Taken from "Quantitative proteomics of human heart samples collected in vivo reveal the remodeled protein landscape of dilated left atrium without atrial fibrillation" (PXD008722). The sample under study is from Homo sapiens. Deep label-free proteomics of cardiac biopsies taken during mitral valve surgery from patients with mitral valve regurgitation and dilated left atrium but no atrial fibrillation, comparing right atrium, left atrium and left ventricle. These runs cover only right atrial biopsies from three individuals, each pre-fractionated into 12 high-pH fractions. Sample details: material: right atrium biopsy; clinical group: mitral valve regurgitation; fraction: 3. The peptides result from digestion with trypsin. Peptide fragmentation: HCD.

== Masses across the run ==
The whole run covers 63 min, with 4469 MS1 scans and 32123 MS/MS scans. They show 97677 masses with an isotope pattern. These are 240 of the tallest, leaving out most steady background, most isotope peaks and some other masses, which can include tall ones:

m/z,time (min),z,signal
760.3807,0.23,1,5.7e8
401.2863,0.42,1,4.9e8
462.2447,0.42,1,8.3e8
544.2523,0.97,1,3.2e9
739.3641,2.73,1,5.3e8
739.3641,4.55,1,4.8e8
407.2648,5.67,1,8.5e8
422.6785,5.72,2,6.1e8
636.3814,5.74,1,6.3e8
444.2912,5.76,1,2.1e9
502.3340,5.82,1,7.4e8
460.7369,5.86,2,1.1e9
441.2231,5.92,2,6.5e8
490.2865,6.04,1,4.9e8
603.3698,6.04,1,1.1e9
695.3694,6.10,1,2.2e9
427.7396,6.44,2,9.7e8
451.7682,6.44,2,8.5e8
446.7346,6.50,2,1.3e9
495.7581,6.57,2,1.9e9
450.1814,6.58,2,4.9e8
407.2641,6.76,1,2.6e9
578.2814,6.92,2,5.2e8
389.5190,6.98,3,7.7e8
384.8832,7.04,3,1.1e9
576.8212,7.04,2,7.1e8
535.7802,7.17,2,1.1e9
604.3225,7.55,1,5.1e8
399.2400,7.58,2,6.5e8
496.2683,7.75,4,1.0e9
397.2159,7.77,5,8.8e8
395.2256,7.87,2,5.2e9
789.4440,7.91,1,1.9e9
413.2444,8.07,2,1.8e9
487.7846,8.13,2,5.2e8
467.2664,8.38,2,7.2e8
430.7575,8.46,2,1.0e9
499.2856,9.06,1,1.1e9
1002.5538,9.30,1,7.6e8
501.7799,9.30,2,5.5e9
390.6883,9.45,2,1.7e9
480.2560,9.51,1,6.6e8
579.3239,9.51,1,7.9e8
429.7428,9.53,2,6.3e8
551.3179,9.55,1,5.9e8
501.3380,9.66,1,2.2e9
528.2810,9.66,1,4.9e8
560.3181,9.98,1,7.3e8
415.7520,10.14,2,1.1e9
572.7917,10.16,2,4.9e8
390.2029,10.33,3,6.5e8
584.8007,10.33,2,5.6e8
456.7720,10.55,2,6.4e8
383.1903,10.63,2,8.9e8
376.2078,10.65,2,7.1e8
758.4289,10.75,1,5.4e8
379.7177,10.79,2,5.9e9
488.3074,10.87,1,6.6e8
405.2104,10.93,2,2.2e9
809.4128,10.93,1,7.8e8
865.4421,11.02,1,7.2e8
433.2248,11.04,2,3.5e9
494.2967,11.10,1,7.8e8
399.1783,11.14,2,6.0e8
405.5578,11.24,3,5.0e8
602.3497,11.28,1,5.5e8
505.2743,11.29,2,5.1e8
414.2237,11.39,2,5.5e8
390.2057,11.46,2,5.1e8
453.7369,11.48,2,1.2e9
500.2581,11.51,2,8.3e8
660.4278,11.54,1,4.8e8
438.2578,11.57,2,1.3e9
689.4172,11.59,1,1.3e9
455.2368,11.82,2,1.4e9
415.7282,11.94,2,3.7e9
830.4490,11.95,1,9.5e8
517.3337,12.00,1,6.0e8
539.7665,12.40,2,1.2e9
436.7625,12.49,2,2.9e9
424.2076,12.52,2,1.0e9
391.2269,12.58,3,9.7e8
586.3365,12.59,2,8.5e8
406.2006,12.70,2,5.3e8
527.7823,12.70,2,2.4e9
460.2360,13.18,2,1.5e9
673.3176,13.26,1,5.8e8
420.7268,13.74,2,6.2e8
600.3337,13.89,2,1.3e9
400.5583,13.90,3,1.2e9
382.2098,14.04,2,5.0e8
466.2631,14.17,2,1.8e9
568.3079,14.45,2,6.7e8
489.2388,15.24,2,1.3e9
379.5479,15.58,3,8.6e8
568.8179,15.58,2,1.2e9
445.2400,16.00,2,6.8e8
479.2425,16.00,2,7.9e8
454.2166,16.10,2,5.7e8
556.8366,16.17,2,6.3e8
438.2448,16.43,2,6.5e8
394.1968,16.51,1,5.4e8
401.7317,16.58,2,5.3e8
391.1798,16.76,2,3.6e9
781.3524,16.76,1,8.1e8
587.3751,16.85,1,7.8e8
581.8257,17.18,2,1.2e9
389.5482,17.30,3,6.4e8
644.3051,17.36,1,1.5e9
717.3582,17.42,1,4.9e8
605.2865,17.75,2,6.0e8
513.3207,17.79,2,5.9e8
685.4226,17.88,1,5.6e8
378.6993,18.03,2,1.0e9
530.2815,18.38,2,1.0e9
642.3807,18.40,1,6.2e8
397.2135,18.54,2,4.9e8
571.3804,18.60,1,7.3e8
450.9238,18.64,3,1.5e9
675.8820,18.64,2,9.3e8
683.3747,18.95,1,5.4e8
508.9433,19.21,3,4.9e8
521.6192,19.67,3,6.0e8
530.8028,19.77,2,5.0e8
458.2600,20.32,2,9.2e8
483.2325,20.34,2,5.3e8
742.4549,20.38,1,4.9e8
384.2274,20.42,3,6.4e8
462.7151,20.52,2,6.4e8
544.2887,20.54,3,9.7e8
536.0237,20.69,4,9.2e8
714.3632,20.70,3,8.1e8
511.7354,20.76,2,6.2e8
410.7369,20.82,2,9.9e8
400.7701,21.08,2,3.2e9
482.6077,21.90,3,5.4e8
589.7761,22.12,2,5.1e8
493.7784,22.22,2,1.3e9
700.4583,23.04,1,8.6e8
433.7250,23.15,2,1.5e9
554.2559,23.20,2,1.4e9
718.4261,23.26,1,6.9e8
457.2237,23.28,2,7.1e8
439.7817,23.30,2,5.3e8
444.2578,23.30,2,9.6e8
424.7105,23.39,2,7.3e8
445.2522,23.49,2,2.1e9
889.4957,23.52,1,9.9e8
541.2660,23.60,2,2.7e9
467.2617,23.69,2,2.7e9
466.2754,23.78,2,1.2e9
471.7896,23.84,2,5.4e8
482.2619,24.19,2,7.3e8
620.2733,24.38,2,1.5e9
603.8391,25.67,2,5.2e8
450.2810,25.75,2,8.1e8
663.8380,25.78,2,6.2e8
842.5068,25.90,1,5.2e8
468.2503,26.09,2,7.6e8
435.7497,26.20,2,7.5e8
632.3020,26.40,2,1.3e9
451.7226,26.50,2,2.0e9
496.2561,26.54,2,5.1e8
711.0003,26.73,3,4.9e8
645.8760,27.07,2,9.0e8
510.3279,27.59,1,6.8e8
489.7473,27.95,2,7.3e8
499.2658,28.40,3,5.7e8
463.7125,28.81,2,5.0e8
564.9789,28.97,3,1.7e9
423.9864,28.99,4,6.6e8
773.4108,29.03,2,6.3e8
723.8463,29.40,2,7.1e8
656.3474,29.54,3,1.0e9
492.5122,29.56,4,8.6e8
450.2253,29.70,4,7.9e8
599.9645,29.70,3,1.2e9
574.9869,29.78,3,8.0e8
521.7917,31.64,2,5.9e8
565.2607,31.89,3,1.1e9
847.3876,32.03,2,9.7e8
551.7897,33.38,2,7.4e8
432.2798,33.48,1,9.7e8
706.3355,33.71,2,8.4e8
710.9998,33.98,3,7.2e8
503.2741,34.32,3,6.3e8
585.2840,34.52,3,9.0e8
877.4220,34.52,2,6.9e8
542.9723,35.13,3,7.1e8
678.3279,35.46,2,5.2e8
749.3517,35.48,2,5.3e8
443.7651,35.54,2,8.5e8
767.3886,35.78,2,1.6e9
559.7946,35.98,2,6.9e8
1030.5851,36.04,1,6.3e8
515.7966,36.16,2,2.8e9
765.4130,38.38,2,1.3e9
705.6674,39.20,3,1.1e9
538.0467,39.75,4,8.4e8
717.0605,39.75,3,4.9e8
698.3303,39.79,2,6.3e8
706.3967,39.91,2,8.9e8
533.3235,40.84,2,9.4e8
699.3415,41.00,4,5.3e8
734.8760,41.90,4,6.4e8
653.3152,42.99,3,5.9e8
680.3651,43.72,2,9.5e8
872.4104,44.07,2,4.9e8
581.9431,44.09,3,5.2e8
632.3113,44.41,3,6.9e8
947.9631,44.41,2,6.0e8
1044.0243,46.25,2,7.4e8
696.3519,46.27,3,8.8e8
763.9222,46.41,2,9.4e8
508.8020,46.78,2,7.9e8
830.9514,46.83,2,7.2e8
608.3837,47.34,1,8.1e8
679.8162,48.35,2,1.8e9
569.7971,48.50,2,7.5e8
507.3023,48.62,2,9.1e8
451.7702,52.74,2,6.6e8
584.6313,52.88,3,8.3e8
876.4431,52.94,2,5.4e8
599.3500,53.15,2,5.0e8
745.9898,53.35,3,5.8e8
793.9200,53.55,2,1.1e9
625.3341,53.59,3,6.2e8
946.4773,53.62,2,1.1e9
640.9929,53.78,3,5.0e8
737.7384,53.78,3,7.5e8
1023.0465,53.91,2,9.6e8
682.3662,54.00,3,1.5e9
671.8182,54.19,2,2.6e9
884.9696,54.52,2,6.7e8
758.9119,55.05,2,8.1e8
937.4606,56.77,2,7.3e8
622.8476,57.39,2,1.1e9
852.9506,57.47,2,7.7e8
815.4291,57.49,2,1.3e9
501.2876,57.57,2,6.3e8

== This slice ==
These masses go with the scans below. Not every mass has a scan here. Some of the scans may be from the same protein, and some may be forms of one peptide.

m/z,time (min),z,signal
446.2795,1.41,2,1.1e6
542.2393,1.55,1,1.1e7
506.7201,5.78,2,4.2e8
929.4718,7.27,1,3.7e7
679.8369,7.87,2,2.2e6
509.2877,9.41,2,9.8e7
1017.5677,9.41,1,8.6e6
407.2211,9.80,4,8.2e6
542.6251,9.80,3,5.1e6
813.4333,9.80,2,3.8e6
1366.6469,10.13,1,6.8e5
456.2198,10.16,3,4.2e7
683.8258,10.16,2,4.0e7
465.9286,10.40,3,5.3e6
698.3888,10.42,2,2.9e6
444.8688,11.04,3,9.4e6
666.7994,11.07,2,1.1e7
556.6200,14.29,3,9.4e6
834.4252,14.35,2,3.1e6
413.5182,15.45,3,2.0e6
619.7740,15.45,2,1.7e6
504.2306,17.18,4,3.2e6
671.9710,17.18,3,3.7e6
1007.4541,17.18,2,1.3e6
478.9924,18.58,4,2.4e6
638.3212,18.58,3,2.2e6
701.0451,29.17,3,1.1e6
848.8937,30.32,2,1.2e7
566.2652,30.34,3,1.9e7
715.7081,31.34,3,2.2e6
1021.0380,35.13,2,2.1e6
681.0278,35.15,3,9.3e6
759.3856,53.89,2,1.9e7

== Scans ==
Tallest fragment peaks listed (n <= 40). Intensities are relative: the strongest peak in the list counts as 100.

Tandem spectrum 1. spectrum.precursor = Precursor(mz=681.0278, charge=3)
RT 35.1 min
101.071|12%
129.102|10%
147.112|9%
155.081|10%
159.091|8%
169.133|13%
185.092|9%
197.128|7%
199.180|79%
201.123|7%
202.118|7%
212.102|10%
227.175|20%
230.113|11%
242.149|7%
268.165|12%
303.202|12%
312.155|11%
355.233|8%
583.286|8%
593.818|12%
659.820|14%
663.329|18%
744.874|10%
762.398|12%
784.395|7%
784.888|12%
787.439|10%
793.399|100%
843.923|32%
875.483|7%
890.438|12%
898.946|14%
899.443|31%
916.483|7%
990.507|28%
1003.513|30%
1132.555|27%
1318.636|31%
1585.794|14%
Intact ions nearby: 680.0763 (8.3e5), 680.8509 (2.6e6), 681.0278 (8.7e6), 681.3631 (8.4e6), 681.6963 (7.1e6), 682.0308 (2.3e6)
Best match: IIQTPGLWESENQNKGVK (0.99)
What each peak is:
* 793.399 = y14++
* 199.180 = a2
* 843.923 = y15++
* 1318.636 = y11
* 1003.513 = y9
* 1132.555 = y10
* 227.175 = b2
* 898.946 = y16-H2O++
* 1585.794 = y14
* 659.820 = y11++
* 784.888 = y14-NH3++
* 303.202 = y3
* 101.071 = Imm-Q
* 268.165 = internal PGL
* 230.113 = internal QT
* 129.102 = y1-H2O
* 212.102 = internal QT-H2O
* 155.081 = internal PG
* 744.874 = y13++
* 787.439 = y7
* 147.112 = y1
* 583.286 = internal PGLWE
* 355.233 = b3
* 159.091 = Imm-W
* 242.149 = internal IQ
* 202.118 = internal QT-CO
* 916.483 = y8
* 784.395 = y14-H2O++
Probable co-eluting peptide: SSPVDLVTATDQK (2+), giving y6 663.329, y7 762.398, y8 875.483, y9 990.507

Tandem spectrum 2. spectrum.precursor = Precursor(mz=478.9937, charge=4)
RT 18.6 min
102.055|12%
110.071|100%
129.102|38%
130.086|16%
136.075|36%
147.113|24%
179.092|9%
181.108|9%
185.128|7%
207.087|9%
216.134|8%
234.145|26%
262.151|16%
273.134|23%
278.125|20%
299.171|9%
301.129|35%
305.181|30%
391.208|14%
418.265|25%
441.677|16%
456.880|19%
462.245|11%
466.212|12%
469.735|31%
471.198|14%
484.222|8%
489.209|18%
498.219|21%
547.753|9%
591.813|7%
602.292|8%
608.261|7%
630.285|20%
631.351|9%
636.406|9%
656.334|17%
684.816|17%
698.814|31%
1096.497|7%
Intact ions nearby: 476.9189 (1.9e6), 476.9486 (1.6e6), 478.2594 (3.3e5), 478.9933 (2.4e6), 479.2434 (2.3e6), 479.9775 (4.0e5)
Best match: HYSTLEEQRDHVIASK (0.99)
What each peak is:
* 110.071 = Imm-H
* 129.102 = y1-H2O
* 136.075 = Imm-Y
* 301.129 = b2
* 698.814 = b11++
* 305.181 = y3
* 234.145 = y2
* 418.265 = y4
* 147.113 = y1
* 273.134 = a2
* 630.285 = b10++
* 489.209 = b4
* 656.334 = y11++
* 130.086 = y1-NH3
* 471.198 = b4-H2O
* 102.055 = Imm-E
* 466.212 = b11+++
* 216.134 = y2-H2O
* 602.292 = b5
* 185.128 = internal IA
* 591.813 = y10++

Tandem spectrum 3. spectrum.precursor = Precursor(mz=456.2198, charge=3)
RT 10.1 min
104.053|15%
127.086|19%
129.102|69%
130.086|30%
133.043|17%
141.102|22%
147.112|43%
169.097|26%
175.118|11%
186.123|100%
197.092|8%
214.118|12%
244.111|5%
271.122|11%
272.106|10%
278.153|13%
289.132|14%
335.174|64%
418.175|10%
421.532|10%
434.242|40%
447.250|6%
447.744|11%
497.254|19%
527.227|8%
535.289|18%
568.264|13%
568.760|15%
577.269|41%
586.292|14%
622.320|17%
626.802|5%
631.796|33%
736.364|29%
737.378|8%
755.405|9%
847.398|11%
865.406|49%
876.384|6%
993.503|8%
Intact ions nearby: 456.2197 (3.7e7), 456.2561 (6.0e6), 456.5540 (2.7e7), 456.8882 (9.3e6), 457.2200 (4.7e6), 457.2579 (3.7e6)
Best match: NVC(cam)KENSTVGMK (0.99)
What each peak is:
* 186.123 = a2
* 129.102 = y1-H2O
* 335.174 = y3
* 865.406 = y8
* 147.112 = y1
* 577.269 = y10++
* 434.242 = y4
* 130.086 = y1-NH3
* 736.364 = y7
* 497.254 = y9++
* 535.289 = y5
* 622.320 = y6
* 133.043 = Imm-C(cam)
* 104.053 = Imm-M
* 568.760 = y10-NH3++
* 289.132 = internal C(cam)K
* 278.153 = y2
* 568.264 = y10-H2O++
* 214.118 = b2
* 847.398 = y8-H2O
* 418.175 = internal C(cam)KE
* 993.503 = y9
* 197.092 = b2-NH3
* 626.802 = y11++

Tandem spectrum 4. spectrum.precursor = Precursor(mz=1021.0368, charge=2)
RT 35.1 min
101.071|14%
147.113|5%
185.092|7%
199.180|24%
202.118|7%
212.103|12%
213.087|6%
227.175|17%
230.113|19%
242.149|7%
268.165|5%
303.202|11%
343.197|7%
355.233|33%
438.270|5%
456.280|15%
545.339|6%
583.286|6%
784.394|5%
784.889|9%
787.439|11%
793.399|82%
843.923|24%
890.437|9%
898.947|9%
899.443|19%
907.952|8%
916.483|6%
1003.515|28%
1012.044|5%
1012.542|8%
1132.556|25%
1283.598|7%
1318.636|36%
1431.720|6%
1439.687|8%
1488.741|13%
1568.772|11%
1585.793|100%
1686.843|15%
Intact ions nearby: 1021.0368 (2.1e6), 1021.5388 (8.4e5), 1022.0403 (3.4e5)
The same neutral mass as scan 1, in a different charge state and at about the same time. The peaks in common include scan 1's y7, y8, y9, y10, y11, y14, y14++ and y15++.
Best match: IIQTPGLWESENQNKGVK (0.99)
What each peak is:
* 1585.793 = y14
* 793.399 = y14++
* 1318.636 = y11
* 355.233 = b3
* 1003.515 = y9
* 1132.556 = y10
* 199.180 = a2
* 843.923 = y15++
* 899.443 = y16-H2O++ M+1
* 230.113 = internal QT
* 227.175 = b2
* 456.280 = b4
* 1686.843 = y15
* 101.071 = Imm-Q
* 1488.741 = y13
* 212.103 = internal QT-H2O
* 303.202 = y3
* 1568.772 = y14-NH3
* 787.439 = y7
* 898.947 = y16-H2O++
* 784.889 = y14-NH3++
* 907.952 = y16++
* 343.197 = internal IQT
* 202.118 = internal QT-CO
* 242.149 = internal IQ
* 1431.720 = y12
* 545.339 = y5
* 916.483 = y8
* 583.286 = internal PGLWE
* 784.394 = y14-H2O++
* 268.165 = internal PGL
* 147.113 = y1
* 438.270 = b4-H2O

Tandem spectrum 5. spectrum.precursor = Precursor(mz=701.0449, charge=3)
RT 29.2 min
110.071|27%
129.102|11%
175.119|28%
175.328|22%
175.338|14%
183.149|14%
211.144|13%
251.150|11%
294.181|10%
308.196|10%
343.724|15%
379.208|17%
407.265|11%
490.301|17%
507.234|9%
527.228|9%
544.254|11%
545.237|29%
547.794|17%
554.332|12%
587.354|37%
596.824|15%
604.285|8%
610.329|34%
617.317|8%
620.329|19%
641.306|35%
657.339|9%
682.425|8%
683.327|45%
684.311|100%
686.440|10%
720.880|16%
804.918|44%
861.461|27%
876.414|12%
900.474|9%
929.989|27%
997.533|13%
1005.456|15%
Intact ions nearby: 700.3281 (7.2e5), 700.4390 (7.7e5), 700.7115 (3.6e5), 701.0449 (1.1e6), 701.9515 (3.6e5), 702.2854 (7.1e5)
Best match: IQHLSTIDYVEDGKGIRR picked at isotope +1 (0.90)
What each peak is:
* 804.918 = y14++
* 175.119 = y1
* 110.071 = Imm-H
* 929.989 = y16++
* 861.461 = y15++
* 620.329 = y16+++
* 379.208 = b3
* 596.824 = y10++
* 343.724 = y6++
* 686.440 = y6

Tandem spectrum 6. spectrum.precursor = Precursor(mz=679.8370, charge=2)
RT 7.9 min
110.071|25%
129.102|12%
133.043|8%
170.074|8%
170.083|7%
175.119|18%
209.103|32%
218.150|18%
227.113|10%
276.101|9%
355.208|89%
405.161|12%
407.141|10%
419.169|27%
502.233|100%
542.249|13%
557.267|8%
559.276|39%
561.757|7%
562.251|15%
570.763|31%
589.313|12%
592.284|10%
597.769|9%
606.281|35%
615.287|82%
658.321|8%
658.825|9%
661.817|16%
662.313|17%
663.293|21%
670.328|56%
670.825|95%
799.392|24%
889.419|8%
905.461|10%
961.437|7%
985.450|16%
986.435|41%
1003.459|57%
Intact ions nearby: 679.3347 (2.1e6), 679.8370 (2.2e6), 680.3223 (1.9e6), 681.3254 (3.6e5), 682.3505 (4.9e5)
Best match: RRMDEISDHAK picked at isotope +1 (0.99)
What each peak is:
* 502.233 = b8++
* 670.825 = parent-NH3++
* 355.208 = y3
* 1003.459 = b8
* 670.328 = parent-H2O++
* 986.435 = b8-NH3
* 559.276 = b4
* 606.281 = b10++
* 209.103 = internal HA
* 570.763 = b9++
* 110.071 = Imm-H
* 799.392 = y7
* 218.150 = y2
* 985.450 = b8-H2O
* 562.251 = b9-NH3++
* 542.249 = b4-NH3
* 129.102 = y1-H2O
* 592.284 = y10-H2O++
* 597.769 = b10-NH3++
* 557.267 = y5
* 561.757 = b9-H2O++

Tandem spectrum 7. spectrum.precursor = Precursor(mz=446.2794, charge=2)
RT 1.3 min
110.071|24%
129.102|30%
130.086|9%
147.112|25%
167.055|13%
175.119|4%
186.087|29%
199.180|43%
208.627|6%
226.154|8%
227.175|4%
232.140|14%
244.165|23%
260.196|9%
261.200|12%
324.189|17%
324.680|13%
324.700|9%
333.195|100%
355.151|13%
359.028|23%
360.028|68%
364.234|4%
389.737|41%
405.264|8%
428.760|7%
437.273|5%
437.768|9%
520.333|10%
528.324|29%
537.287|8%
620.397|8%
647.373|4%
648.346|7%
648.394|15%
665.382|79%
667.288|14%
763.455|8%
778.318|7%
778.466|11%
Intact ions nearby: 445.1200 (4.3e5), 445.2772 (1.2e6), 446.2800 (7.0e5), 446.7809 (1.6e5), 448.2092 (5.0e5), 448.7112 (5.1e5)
Best match: LLHRQPK (0.99)
What each peak is:
* 333.195 = y5++
* 665.382 = y5
* 199.180 = a2
* 389.737 = y6++
* 129.102 = y1-H2O
* 528.324 = y4
* 147.112 = y1
* 110.071 = Imm-H
* 244.165 = y2
* 648.394 = b5
* 324.680 = y5-NH3++
* 778.466 = y6
* 520.333 = b4
* 437.768 = parent-NH3++
* 130.086 = y1-NH3
* 324.700 = b5++
* 620.397 = a5
* 226.154 = y2-H2O
* 437.273 = parent-H2O++
* 364.234 = b3
* 227.175 = b2

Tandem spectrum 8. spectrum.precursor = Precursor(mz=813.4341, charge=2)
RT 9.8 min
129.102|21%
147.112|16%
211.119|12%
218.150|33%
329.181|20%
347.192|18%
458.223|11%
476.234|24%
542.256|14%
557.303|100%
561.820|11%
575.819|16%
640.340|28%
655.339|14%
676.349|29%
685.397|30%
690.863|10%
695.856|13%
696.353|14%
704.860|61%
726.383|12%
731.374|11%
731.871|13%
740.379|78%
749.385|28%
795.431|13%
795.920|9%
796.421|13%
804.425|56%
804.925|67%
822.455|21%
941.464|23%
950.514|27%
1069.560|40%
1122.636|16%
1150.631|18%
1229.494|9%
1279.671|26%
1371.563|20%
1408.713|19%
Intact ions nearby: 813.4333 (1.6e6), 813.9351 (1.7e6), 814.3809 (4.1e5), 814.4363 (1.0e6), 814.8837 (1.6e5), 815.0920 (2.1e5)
Best match: ARLTDKHQSIEEAK (0.99)
What each peak is:
* 557.303 = b5
* 740.379 = b13++
* 804.925 = parent-NH3++
* 704.860 = b12++
* 1069.560 = y9
* 218.150 = y2
* 685.397 = b6
* 676.349 = y6
* 640.340 = b11++
* 950.514 = b8
* 1279.671 = b11
* 476.234 = y4
* 941.464 = y8
* 129.102 = y1-H2O
* 822.455 = b7
* 329.181 = y3-H2O
* 1408.713 = b12
* 347.192 = y3
* 1150.631 = b10
* 1122.636 = a10
* 147.112 = y1
* 575.819 = b10++
* 696.353 = b12-NH3++
* 695.856 = b12-H2O++
* 731.871 = b13-NH3++
* 211.119 = b2-NH3
* 458.223 = y4-H2O
* 731.374 = b13-H2O++
* 690.863 = y12-H2O++

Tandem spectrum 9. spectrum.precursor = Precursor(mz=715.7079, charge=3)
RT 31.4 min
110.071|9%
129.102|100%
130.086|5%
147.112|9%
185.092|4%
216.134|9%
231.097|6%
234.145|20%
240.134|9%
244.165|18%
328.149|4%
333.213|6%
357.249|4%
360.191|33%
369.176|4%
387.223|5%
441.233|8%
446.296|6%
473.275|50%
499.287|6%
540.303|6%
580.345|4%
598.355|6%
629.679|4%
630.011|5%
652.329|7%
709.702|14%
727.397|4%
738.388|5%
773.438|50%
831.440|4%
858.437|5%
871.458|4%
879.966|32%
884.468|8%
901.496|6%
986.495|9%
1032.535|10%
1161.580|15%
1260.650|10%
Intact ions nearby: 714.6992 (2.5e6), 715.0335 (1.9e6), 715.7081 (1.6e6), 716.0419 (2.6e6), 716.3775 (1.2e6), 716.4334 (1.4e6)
Best match: EEKPSVSKVEMQPTELVSK (0.99)
What each peak is:
* 129.102 = y1-H2O
* 773.438 = y7
* 879.966 = y16++
* 234.145 = y2
* 1161.580 = y10
* 709.702 = parent-H2O+++
* 1032.535 = y9
* 1260.650 = y11
* 147.112 = y1
* 216.134 = y2-H2O
* 884.468 = y8-NH3
* 441.233 = internal PTEL
* 652.329 = b6-H2O
* 499.287 = internal PSVSK
* 540.303 = internal PTELV
* 446.296 = y4
* 231.097 = a2
* 333.213 = y3
* 901.496 = y8
* 598.355 = internal PSVSKV
* 630.011 = y17+++ M+1
* 387.223 = y7++
* 738.388 = y13++
* 130.086 = y1-NH3
* 871.458 = y16-NH3++
* 328.149 = internal PTE
* 831.440 = y15++
* 369.176 = b3-H2O
* 185.092 = b3-H2O++
* 629.679 = y17+++

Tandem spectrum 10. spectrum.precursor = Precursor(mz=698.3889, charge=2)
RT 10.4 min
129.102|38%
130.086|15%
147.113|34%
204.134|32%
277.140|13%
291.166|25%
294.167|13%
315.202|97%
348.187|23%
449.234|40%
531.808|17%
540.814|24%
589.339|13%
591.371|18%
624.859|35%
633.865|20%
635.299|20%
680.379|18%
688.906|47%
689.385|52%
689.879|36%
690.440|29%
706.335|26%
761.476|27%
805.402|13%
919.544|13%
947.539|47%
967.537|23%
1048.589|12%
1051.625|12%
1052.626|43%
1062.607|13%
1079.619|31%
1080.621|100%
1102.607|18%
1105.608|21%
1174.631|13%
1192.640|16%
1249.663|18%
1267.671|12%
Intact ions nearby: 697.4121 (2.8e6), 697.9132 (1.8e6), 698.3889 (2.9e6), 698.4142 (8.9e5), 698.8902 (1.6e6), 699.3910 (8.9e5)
Best match: HRVVVVAGETGSGK (0.99)
What each peak is:
* 689.385 = parent-H2O++
* 947.539 = b9
* 449.234 = y5
* 129.102 = y1-H2O
* 689.879 = parent-NH3++
* 147.113 = y1
* 204.134 = y2
* 690.440 = b6
* 761.476 = b7
* 706.335 = y8
* 291.166 = y3
* 348.187 = y4
* 1105.608 = b11
* 635.299 = y7
* 1102.607 = y12
* 591.371 = b5
* 1249.663 = b13
* 1192.640 = b12
* 130.086 = y1-NH3
* 1174.631 = b12-H2O
* 294.167 = b2
* 805.402 = y9
* 277.140 = b2-NH3
* 919.544 = a9
* 1048.589 = b10

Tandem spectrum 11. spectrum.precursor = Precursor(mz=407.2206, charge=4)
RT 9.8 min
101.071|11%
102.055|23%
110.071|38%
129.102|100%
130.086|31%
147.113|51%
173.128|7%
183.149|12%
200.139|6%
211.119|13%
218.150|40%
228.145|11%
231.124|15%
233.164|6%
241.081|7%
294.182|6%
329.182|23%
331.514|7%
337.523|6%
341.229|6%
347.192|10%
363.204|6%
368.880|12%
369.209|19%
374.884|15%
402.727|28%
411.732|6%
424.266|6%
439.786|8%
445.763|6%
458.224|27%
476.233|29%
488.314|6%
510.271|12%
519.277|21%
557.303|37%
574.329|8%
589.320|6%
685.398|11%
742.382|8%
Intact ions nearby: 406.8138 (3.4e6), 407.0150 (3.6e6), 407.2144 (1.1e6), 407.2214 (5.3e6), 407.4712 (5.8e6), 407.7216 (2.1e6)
The same neutral mass as scan 8, in a different charge state and at about the same time. Shared peaks include that scan's b5, b6, y1, y2, y3 and y4.
Best match: ARLTDKHQSIEEAK (0.99)
What each peak is:
* 129.102 = y1-H2O
* 147.113 = y1
* 218.150 = y2
* 110.071 = Imm-H
* 557.303 = b5
* 130.086 = y1-NH3
* 476.233 = y4
* 402.727 = b7-H2O++
* 458.224 = y4-H2O
* 329.182 = y3-H2O
* 102.055 = Imm-E
* 519.277 = b9++
* 211.119 = b2-NH3
* 510.271 = b9-H2O++
* 228.145 = b2
* 685.398 = b6
* 101.071 = Imm-Q
* 347.192 = y3
* 424.266 = b4-H2O
* 200.139 = y2-H2O
* 411.732 = b7++
* 341.229 = b3
* 589.320 = y5

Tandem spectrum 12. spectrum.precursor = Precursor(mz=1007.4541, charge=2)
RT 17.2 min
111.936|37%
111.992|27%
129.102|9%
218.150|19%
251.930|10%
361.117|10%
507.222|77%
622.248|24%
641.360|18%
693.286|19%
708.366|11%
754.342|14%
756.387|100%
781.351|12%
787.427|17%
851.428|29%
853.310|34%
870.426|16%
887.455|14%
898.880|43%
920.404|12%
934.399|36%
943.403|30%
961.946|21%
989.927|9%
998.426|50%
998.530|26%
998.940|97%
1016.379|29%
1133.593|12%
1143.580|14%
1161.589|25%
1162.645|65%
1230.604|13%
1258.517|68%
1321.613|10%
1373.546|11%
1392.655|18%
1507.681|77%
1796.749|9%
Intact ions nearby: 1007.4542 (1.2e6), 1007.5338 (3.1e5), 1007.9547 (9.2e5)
Best match: LLREEDNKYC(cam)ADC(cam)EAK (0.99)
What each peak is:
* 756.387 = b6
* 998.940 = parent-NH3++
* 507.222 = y4
* 1507.681 = b12
* 1258.517 = y10
* 898.880 = b14++
* 934.399 = b15++
* 853.310 = y7
* 1016.379 = y8
* 998.530 = b8
* 1161.589 = b9
* 622.248 = y5
* 218.150 = y2
* 693.286 = y6
* 641.360 = b5
* 1392.655 = b11
* 870.426 = b7
* 1143.580 = b9-H2O
* 754.342 = b12++
* 1133.593 = a9
* 1373.546 = y11
* 1321.613 = b10
* 361.117 = internal C(cam)EA
* 1796.749 = b14
* 129.102 = y1-H2O

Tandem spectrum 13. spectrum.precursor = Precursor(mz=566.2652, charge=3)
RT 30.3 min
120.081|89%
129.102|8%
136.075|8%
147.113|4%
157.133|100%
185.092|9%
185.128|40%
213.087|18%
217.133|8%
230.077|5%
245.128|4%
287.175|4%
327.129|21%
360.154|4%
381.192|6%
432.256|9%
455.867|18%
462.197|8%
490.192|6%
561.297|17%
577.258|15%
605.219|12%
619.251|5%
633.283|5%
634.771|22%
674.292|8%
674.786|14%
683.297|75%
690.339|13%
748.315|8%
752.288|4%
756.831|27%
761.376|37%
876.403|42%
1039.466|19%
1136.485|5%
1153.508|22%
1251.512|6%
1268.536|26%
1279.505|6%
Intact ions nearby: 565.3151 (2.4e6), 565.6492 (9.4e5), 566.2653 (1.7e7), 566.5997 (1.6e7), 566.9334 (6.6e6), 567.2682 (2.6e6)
Best match: AIFPDNYDAEEREK (0.99)
What each peak is:
* 157.133 = a2
* 120.081 = Imm-F
* 683.297 = y11++
* 876.403 = y7
* 185.128 = b2
* 761.376 = y6
* 756.831 = y12++
* 1268.536 = y10
* 634.771 = y10++
* 1153.508 = y9
* 327.129 = internal PDN
* 1039.466 = y8
* 213.087 = internal PD
* 455.867 = y11+++
* 561.297 = y4
* 577.258 = y9++
* 674.786 = y11-NH3++
* 690.339 = y5
* 605.219 = internal PDNYD
* 185.092 = internal PD-CO
* 432.256 = y3
* 217.133 = internal FP-CO
* 129.102 = y1-H2O
* 748.315 = y12-NH3++
* 674.292 = y11-H2O++
* 136.075 = Imm-Y
* 1251.512 = y10-NH3
* 381.192 = y6++
* 490.192 = internal PDNY
* 1136.485 = b10
* 230.077 = internal DN
* 147.113 = y1
* 245.128 = internal FP
* 360.154 = internal FPD

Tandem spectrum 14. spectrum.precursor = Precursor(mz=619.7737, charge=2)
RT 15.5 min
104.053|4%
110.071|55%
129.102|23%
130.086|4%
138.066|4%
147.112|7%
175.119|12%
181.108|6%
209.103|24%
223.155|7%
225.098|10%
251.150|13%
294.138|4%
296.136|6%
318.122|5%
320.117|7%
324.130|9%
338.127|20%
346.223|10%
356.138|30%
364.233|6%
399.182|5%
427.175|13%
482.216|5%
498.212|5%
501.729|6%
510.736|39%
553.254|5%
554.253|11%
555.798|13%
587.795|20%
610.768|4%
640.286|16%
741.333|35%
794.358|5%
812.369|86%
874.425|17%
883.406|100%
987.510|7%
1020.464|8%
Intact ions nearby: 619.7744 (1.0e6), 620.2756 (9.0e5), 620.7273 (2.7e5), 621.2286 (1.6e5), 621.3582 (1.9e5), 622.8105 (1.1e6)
Best match: MSHAATSAFC(cam)R (0.99)
What each peak is:
* 883.406 = y8
* 812.369 = y7
* 110.071 = Imm-H
* 510.736 = y9++
* 741.333 = y6
* 356.138 = b3
* 209.103 = internal HA
* 338.127 = b3-H2O
* 640.286 = y5
* 427.175 = b4
* 175.119 = y1
* 554.253 = y10++
* 225.098 = internal SH
* 1020.464 = y9
* 181.108 = internal HA-CO
* 296.136 = internal SHA
* 501.729 = y9-H2O++
* 399.182 = a4
* 498.212 = b5
* 553.254 = y4
* 482.216 = y3
* 318.122 = y2-NH3
* 794.358 = y7-H2O
* 104.053 = Imm-M
* 610.768 = parent-H2O++

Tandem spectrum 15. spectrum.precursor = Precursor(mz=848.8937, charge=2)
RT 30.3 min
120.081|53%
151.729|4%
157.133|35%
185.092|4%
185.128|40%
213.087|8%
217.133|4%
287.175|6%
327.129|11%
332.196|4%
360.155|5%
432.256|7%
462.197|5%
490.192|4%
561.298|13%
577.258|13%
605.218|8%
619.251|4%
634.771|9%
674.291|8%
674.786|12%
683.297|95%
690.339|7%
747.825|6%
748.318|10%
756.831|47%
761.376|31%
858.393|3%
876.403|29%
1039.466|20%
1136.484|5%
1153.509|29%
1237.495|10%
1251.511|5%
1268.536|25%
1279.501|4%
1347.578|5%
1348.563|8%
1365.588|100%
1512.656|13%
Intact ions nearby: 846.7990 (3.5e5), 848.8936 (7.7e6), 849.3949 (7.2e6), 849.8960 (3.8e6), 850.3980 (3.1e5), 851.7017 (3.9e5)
Same neutral mass as scan 13, at another charge and at about the same time. Recurring here: scan 13's y7, y8, y9, y9++, y10, y10++, y11++ and y12++.
Best match: AIFPDNYDAEEREK (0.99)
What each peak is:
* 1365.588 = y11
* 683.297 = y11++
* 120.081 = Imm-F
* 756.831 = y12++
* 185.128 = b2
* 157.133 = a2
* 761.376 = y6
* 876.403 = y7
* 1153.509 = y9
* 1268.536 = y10
* 1039.466 = y8
* 577.258 = y9++
* 561.298 = y4
* 1512.656 = y12
* 674.786 = y11-NH3++
* 327.129 = internal PDN
* 748.318 = y12-NH3++
* 634.771 = y10++
* 213.087 = internal PD
* 674.291 = y11-H2O++
* 1348.563 = y11-NH3
* 605.218 = internal PDNYD
* 690.339 = y5
* 432.256 = y3
* 747.825 = y12-H2O++
* 1347.578 = y11-H2O
* 1136.484 = b10
* 360.155 = internal FPD
* 1251.511 = y10-NH3
* 332.196 = b3
* 490.192 = internal PDNY
* 185.092 = internal PD-CO
* 858.393 = y7-H2O

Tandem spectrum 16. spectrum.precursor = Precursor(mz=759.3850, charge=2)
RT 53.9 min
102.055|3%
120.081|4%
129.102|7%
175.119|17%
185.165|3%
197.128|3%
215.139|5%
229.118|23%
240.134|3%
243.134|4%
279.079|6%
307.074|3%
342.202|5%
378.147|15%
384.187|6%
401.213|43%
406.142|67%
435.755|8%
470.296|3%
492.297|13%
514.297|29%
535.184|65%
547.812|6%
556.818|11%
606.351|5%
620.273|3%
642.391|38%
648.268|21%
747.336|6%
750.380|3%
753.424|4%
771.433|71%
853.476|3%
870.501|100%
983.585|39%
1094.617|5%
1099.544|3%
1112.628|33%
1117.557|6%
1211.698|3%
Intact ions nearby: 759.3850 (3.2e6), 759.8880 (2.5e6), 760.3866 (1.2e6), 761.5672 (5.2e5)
Best match: C(pyrocam)YVEIVEKLPER (0.75) / none of these (0.25)
What each peak is:
* 870.501 = y7
* 771.433 = y6
* 406.142 = b3
* 535.184 = b4
* 401.213 = y3
* 983.585 = y8
* 642.391 = y5
* 1112.628 = y9
* 514.297 = y4
* 229.118 = internal VE
* 648.268 = b5
* 175.119 = y1
* 378.147 = a3
* 492.297 = y8++
* 556.818 = y9++
* 435.755 = y7++
* 1117.557 = b9
* 279.079 = a2
* 747.336 = b6
* 384.187 = y3-NH3
* 547.812 = y9-H2O++
* 215.139 = internal EI-CO
* 342.202 = internal VEI
* 606.351 = y10++
* 1094.617 = y9-H2O
* 243.134 = internal EI
* 753.424 = y6-H2O
* 620.273 = a5
* 750.380 = parent-H2O++
* 307.074 = b2
* 1099.544 = b9-H2O
* 102.055 = Imm-E
* 470.296 = internal IVEK
* 853.476 = y7-NH3
* 1211.698 = y10

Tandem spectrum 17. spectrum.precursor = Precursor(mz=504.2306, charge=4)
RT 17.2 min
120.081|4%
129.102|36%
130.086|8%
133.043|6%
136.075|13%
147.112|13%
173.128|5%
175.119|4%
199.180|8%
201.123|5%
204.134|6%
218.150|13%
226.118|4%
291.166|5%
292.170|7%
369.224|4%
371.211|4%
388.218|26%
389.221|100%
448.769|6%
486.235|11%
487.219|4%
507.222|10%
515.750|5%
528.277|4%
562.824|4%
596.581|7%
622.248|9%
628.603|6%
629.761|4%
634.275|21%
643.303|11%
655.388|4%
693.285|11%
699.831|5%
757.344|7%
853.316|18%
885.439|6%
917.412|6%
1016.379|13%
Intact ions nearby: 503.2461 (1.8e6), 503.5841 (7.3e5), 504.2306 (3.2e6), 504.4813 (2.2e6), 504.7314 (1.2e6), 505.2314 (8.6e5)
Same neutral mass as scan 12, in a different charge state and at about the same time. Recurring here: that scan's y2, y4, y5, y6, y7 and y8.
Best match: LLREEDNKYC(cam)ADC(cam)EAK (0.99)
What each peak is:
* 129.102 = y1-H2O
* 634.275 = y15+++
* 853.316 = y7
* 136.075 = Imm-Y
* 1016.379 = y8
* 147.112 = y1
* 218.150 = y2
* 693.285 = y6
* 507.222 = y4
* 622.248 = y5
* 199.180 = a2
* 130.086 = y1-NH3
* 596.581 = y14+++
* 133.043 = Imm-C(cam)
* 201.123 = y2-NH3
* 629.761 = y10++
* 528.277 = internal LREE

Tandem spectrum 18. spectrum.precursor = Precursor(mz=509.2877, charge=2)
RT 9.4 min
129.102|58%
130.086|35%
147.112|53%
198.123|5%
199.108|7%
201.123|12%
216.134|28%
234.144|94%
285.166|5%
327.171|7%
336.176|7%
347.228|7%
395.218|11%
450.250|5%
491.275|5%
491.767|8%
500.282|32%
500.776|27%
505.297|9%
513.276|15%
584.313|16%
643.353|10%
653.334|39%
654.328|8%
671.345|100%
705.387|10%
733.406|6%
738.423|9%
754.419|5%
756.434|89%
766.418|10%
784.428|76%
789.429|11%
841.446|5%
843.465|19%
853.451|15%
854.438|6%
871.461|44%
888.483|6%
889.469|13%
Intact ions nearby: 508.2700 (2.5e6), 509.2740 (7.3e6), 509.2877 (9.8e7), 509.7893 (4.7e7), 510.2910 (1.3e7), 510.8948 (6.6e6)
Best match: QRVEASISK (0.99)
What each peak is:
* 671.345 = b6
* 234.144 = y2
* 756.434 = a7
* 784.428 = b7
* 129.102 = y1-H2O
* 147.112 = y1
* 871.461 = b8
* 653.334 = b6-H2O
* 130.086 = y1-NH3
* 500.282 = parent-H2O++
* 216.134 = y2-H2O
* 500.776 = parent-NH3++
* 843.465 = a8
* 584.313 = b5
* 853.451 = b8-H2O
* 513.276 = b4
* 201.123 = internal SI
* 766.418 = b7-H2O
* 643.353 = a6
* 505.297 = y5
* 347.228 = y3
* 336.176 = b6++
* 327.171 = b6-H2O++
* 733.406 = y7
* 854.438 = b8-NH3
* 285.166 = b2

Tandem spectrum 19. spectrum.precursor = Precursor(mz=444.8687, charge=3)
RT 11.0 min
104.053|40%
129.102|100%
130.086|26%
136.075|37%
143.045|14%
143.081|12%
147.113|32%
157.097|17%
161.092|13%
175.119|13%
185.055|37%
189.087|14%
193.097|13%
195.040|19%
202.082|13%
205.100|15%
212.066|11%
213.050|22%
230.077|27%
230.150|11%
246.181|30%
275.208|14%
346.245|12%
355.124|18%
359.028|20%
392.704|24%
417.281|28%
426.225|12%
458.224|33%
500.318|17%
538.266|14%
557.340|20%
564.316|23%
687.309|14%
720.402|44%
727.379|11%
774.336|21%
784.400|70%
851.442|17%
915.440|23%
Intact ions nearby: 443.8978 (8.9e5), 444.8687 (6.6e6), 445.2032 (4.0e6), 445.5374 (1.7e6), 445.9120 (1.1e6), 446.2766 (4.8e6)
Best match: DNSTMGYM(ox)AAKK (0.99)
What each peak is:
* 129.102 = y1-H2O
* 784.400 = y7
* 720.402 = y7-CH4SO
* 104.053 = Imm-M
* 136.075 = Imm-Y
* 458.224 = y8++
* 147.113 = y1
* 417.281 = y4
* 230.077 = b2
* 130.086 = y1-NH3
* 392.704 = y7++
* 564.316 = y5
* 915.440 = y8
* 213.050 = b2-NH3
* 851.442 = y8-CH4SO
* 500.318 = y5-CH4SO
* 275.208 = y2
* 189.087 = internal ST
* 161.092 = internal ST-CO
* 202.082 = a2
* 426.225 = y8-CH4SO++
* 346.245 = y3
* 143.081 = internal AA
* 212.066 = b2-H2O
* 727.379 = y6

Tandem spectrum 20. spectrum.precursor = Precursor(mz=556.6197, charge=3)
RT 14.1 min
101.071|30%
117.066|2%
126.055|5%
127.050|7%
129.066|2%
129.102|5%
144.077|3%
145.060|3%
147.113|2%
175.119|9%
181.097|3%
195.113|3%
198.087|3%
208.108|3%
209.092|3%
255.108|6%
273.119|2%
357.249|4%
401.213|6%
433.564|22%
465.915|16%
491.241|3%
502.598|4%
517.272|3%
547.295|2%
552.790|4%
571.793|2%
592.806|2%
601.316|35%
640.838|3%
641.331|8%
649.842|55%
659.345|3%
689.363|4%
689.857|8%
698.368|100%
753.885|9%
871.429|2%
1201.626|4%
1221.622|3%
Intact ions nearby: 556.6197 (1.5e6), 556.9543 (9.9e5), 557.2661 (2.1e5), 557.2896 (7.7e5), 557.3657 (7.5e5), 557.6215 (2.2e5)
Best match: GSQPPPAAESQSSLRR (0.90)
What each peak is:
* 698.368 = y13++
* 649.842 = y12++
* 601.316 = y11++
* 101.071 = Imm-Q
* 465.915 = y13+++
* 175.119 = y1
* 753.885 = y14-NH3++
* 689.857 = y13-NH3++
* 641.331 = y12-NH3++
* 127.050 = b2-H2O
* 255.108 = b3-H2O
* 689.363 = y13-H2O++
* 1201.626 = y11
* 552.790 = y10++
* 640.838 = y12-H2O++
* 517.272 = y9++
* 145.060 = b2
* 195.113 = internal PP
* 117.066 = a2
* 592.806 = y11-NH3++
* 273.119 = b3

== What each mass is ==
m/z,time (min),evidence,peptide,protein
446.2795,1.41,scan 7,LLHRQPK,EIF2S2
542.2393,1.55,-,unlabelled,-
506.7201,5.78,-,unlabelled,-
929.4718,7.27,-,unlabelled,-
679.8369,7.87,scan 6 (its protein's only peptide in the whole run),RRMDEISDHAK picked at isotope +1,EIF5 (rests on one peptide)
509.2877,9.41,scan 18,QRVEASISK,C4A (or a close relative)
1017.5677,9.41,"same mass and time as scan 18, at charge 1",QRVEASISK,C4A (or a close relative)
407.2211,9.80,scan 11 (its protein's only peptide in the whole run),ARLTDKHQSIEEAK,ROCK1 (rests on one peptide)
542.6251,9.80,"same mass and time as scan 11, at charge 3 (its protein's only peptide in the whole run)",ARLTDKHQSIEEAK,ROCK1 (rests on one peptide)
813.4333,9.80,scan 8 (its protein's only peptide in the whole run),ARLTDKHQSIEEAK,ROCK1 (rests on one peptide)
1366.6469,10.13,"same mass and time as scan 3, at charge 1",NVC(cam)KENSTVGMK,ADPRHL1
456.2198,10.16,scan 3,NVC(cam)KENSTVGMK,ADPRHL1
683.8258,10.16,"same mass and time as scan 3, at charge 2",NVC(cam)KENSTVGMK,ADPRHL1
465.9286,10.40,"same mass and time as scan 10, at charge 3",HRVVVVAGETGSGK,DHX29
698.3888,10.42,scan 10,HRVVVVAGETGSGK,DHX29
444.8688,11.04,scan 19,DNSTMGYM(ox)AAKK,HSP90AA1
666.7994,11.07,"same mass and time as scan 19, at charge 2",DNSTMGYM(ox)AAKK,HSP90AA1
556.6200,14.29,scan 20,GSQPPPAAESQSSLRR,EPB41L2
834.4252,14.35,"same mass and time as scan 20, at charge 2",GSQPPPAAESQSSLRR,EPB41L2
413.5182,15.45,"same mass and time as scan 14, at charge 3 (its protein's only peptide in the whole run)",MSHAATSAFC(cam)R,DIP2C (rests on one peptide)
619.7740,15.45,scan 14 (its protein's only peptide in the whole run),MSHAATSAFC(cam)R,DIP2C (rests on one peptide)
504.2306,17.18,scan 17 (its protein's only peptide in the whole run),LLREEDNKYC(cam)ADC(cam)EAK,SMAP1 (rests on one peptide)
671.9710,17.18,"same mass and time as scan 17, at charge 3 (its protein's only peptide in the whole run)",LLREEDNKYC(cam)ADC(cam)EAK,SMAP1 (rests on one peptide)
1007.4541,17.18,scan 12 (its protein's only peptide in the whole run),LLREEDNKYC(cam)ADC(cam)EAK,SMAP1 (rests on one peptide)
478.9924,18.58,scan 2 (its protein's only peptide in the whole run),HYSTLEEQRDHVIASK,GOLGA1 (rests on one peptide)
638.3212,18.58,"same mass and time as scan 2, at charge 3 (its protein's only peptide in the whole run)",HYSTLEEQRDHVIASK,GOLGA1 (rests on one peptide)
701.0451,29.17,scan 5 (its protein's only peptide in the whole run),IQHLSTIDYVEDGKGIRR picked at isotope +1,FRMD8 (rests on one peptide)
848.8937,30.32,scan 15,AIFPDNYDAEEREK,ADPRHL1
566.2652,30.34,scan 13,AIFPDNYDAEEREK,ADPRHL1
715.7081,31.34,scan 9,EEKPSVSKVEMQPTELVSK,EPB41L2
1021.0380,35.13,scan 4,IIQTPGLWESENQNKGVK,RAB18
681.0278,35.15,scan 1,IIQTPGLWESENQNKGVK,RAB18
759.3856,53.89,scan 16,C(pyrocam)YVEIVEKLPER (uncertain),"ADPRHL1, if the peptide is right"

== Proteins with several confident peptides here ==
- Scans 3, 13 and 15: 2 peptides of Inactive ADP-ribosyltransferase ARH2 (ADPRHL1, Q8NDY3). These scans cover residues 21-32 and 245-258 of its 354 residues. Scan 16 may belong here too.
- Scans 9 and 20: 2 peptides of Band 4.1-like protein 2 (EPB41L2, O43491). These scans cover residues 46-61 and 153-171 of its 1005 residues.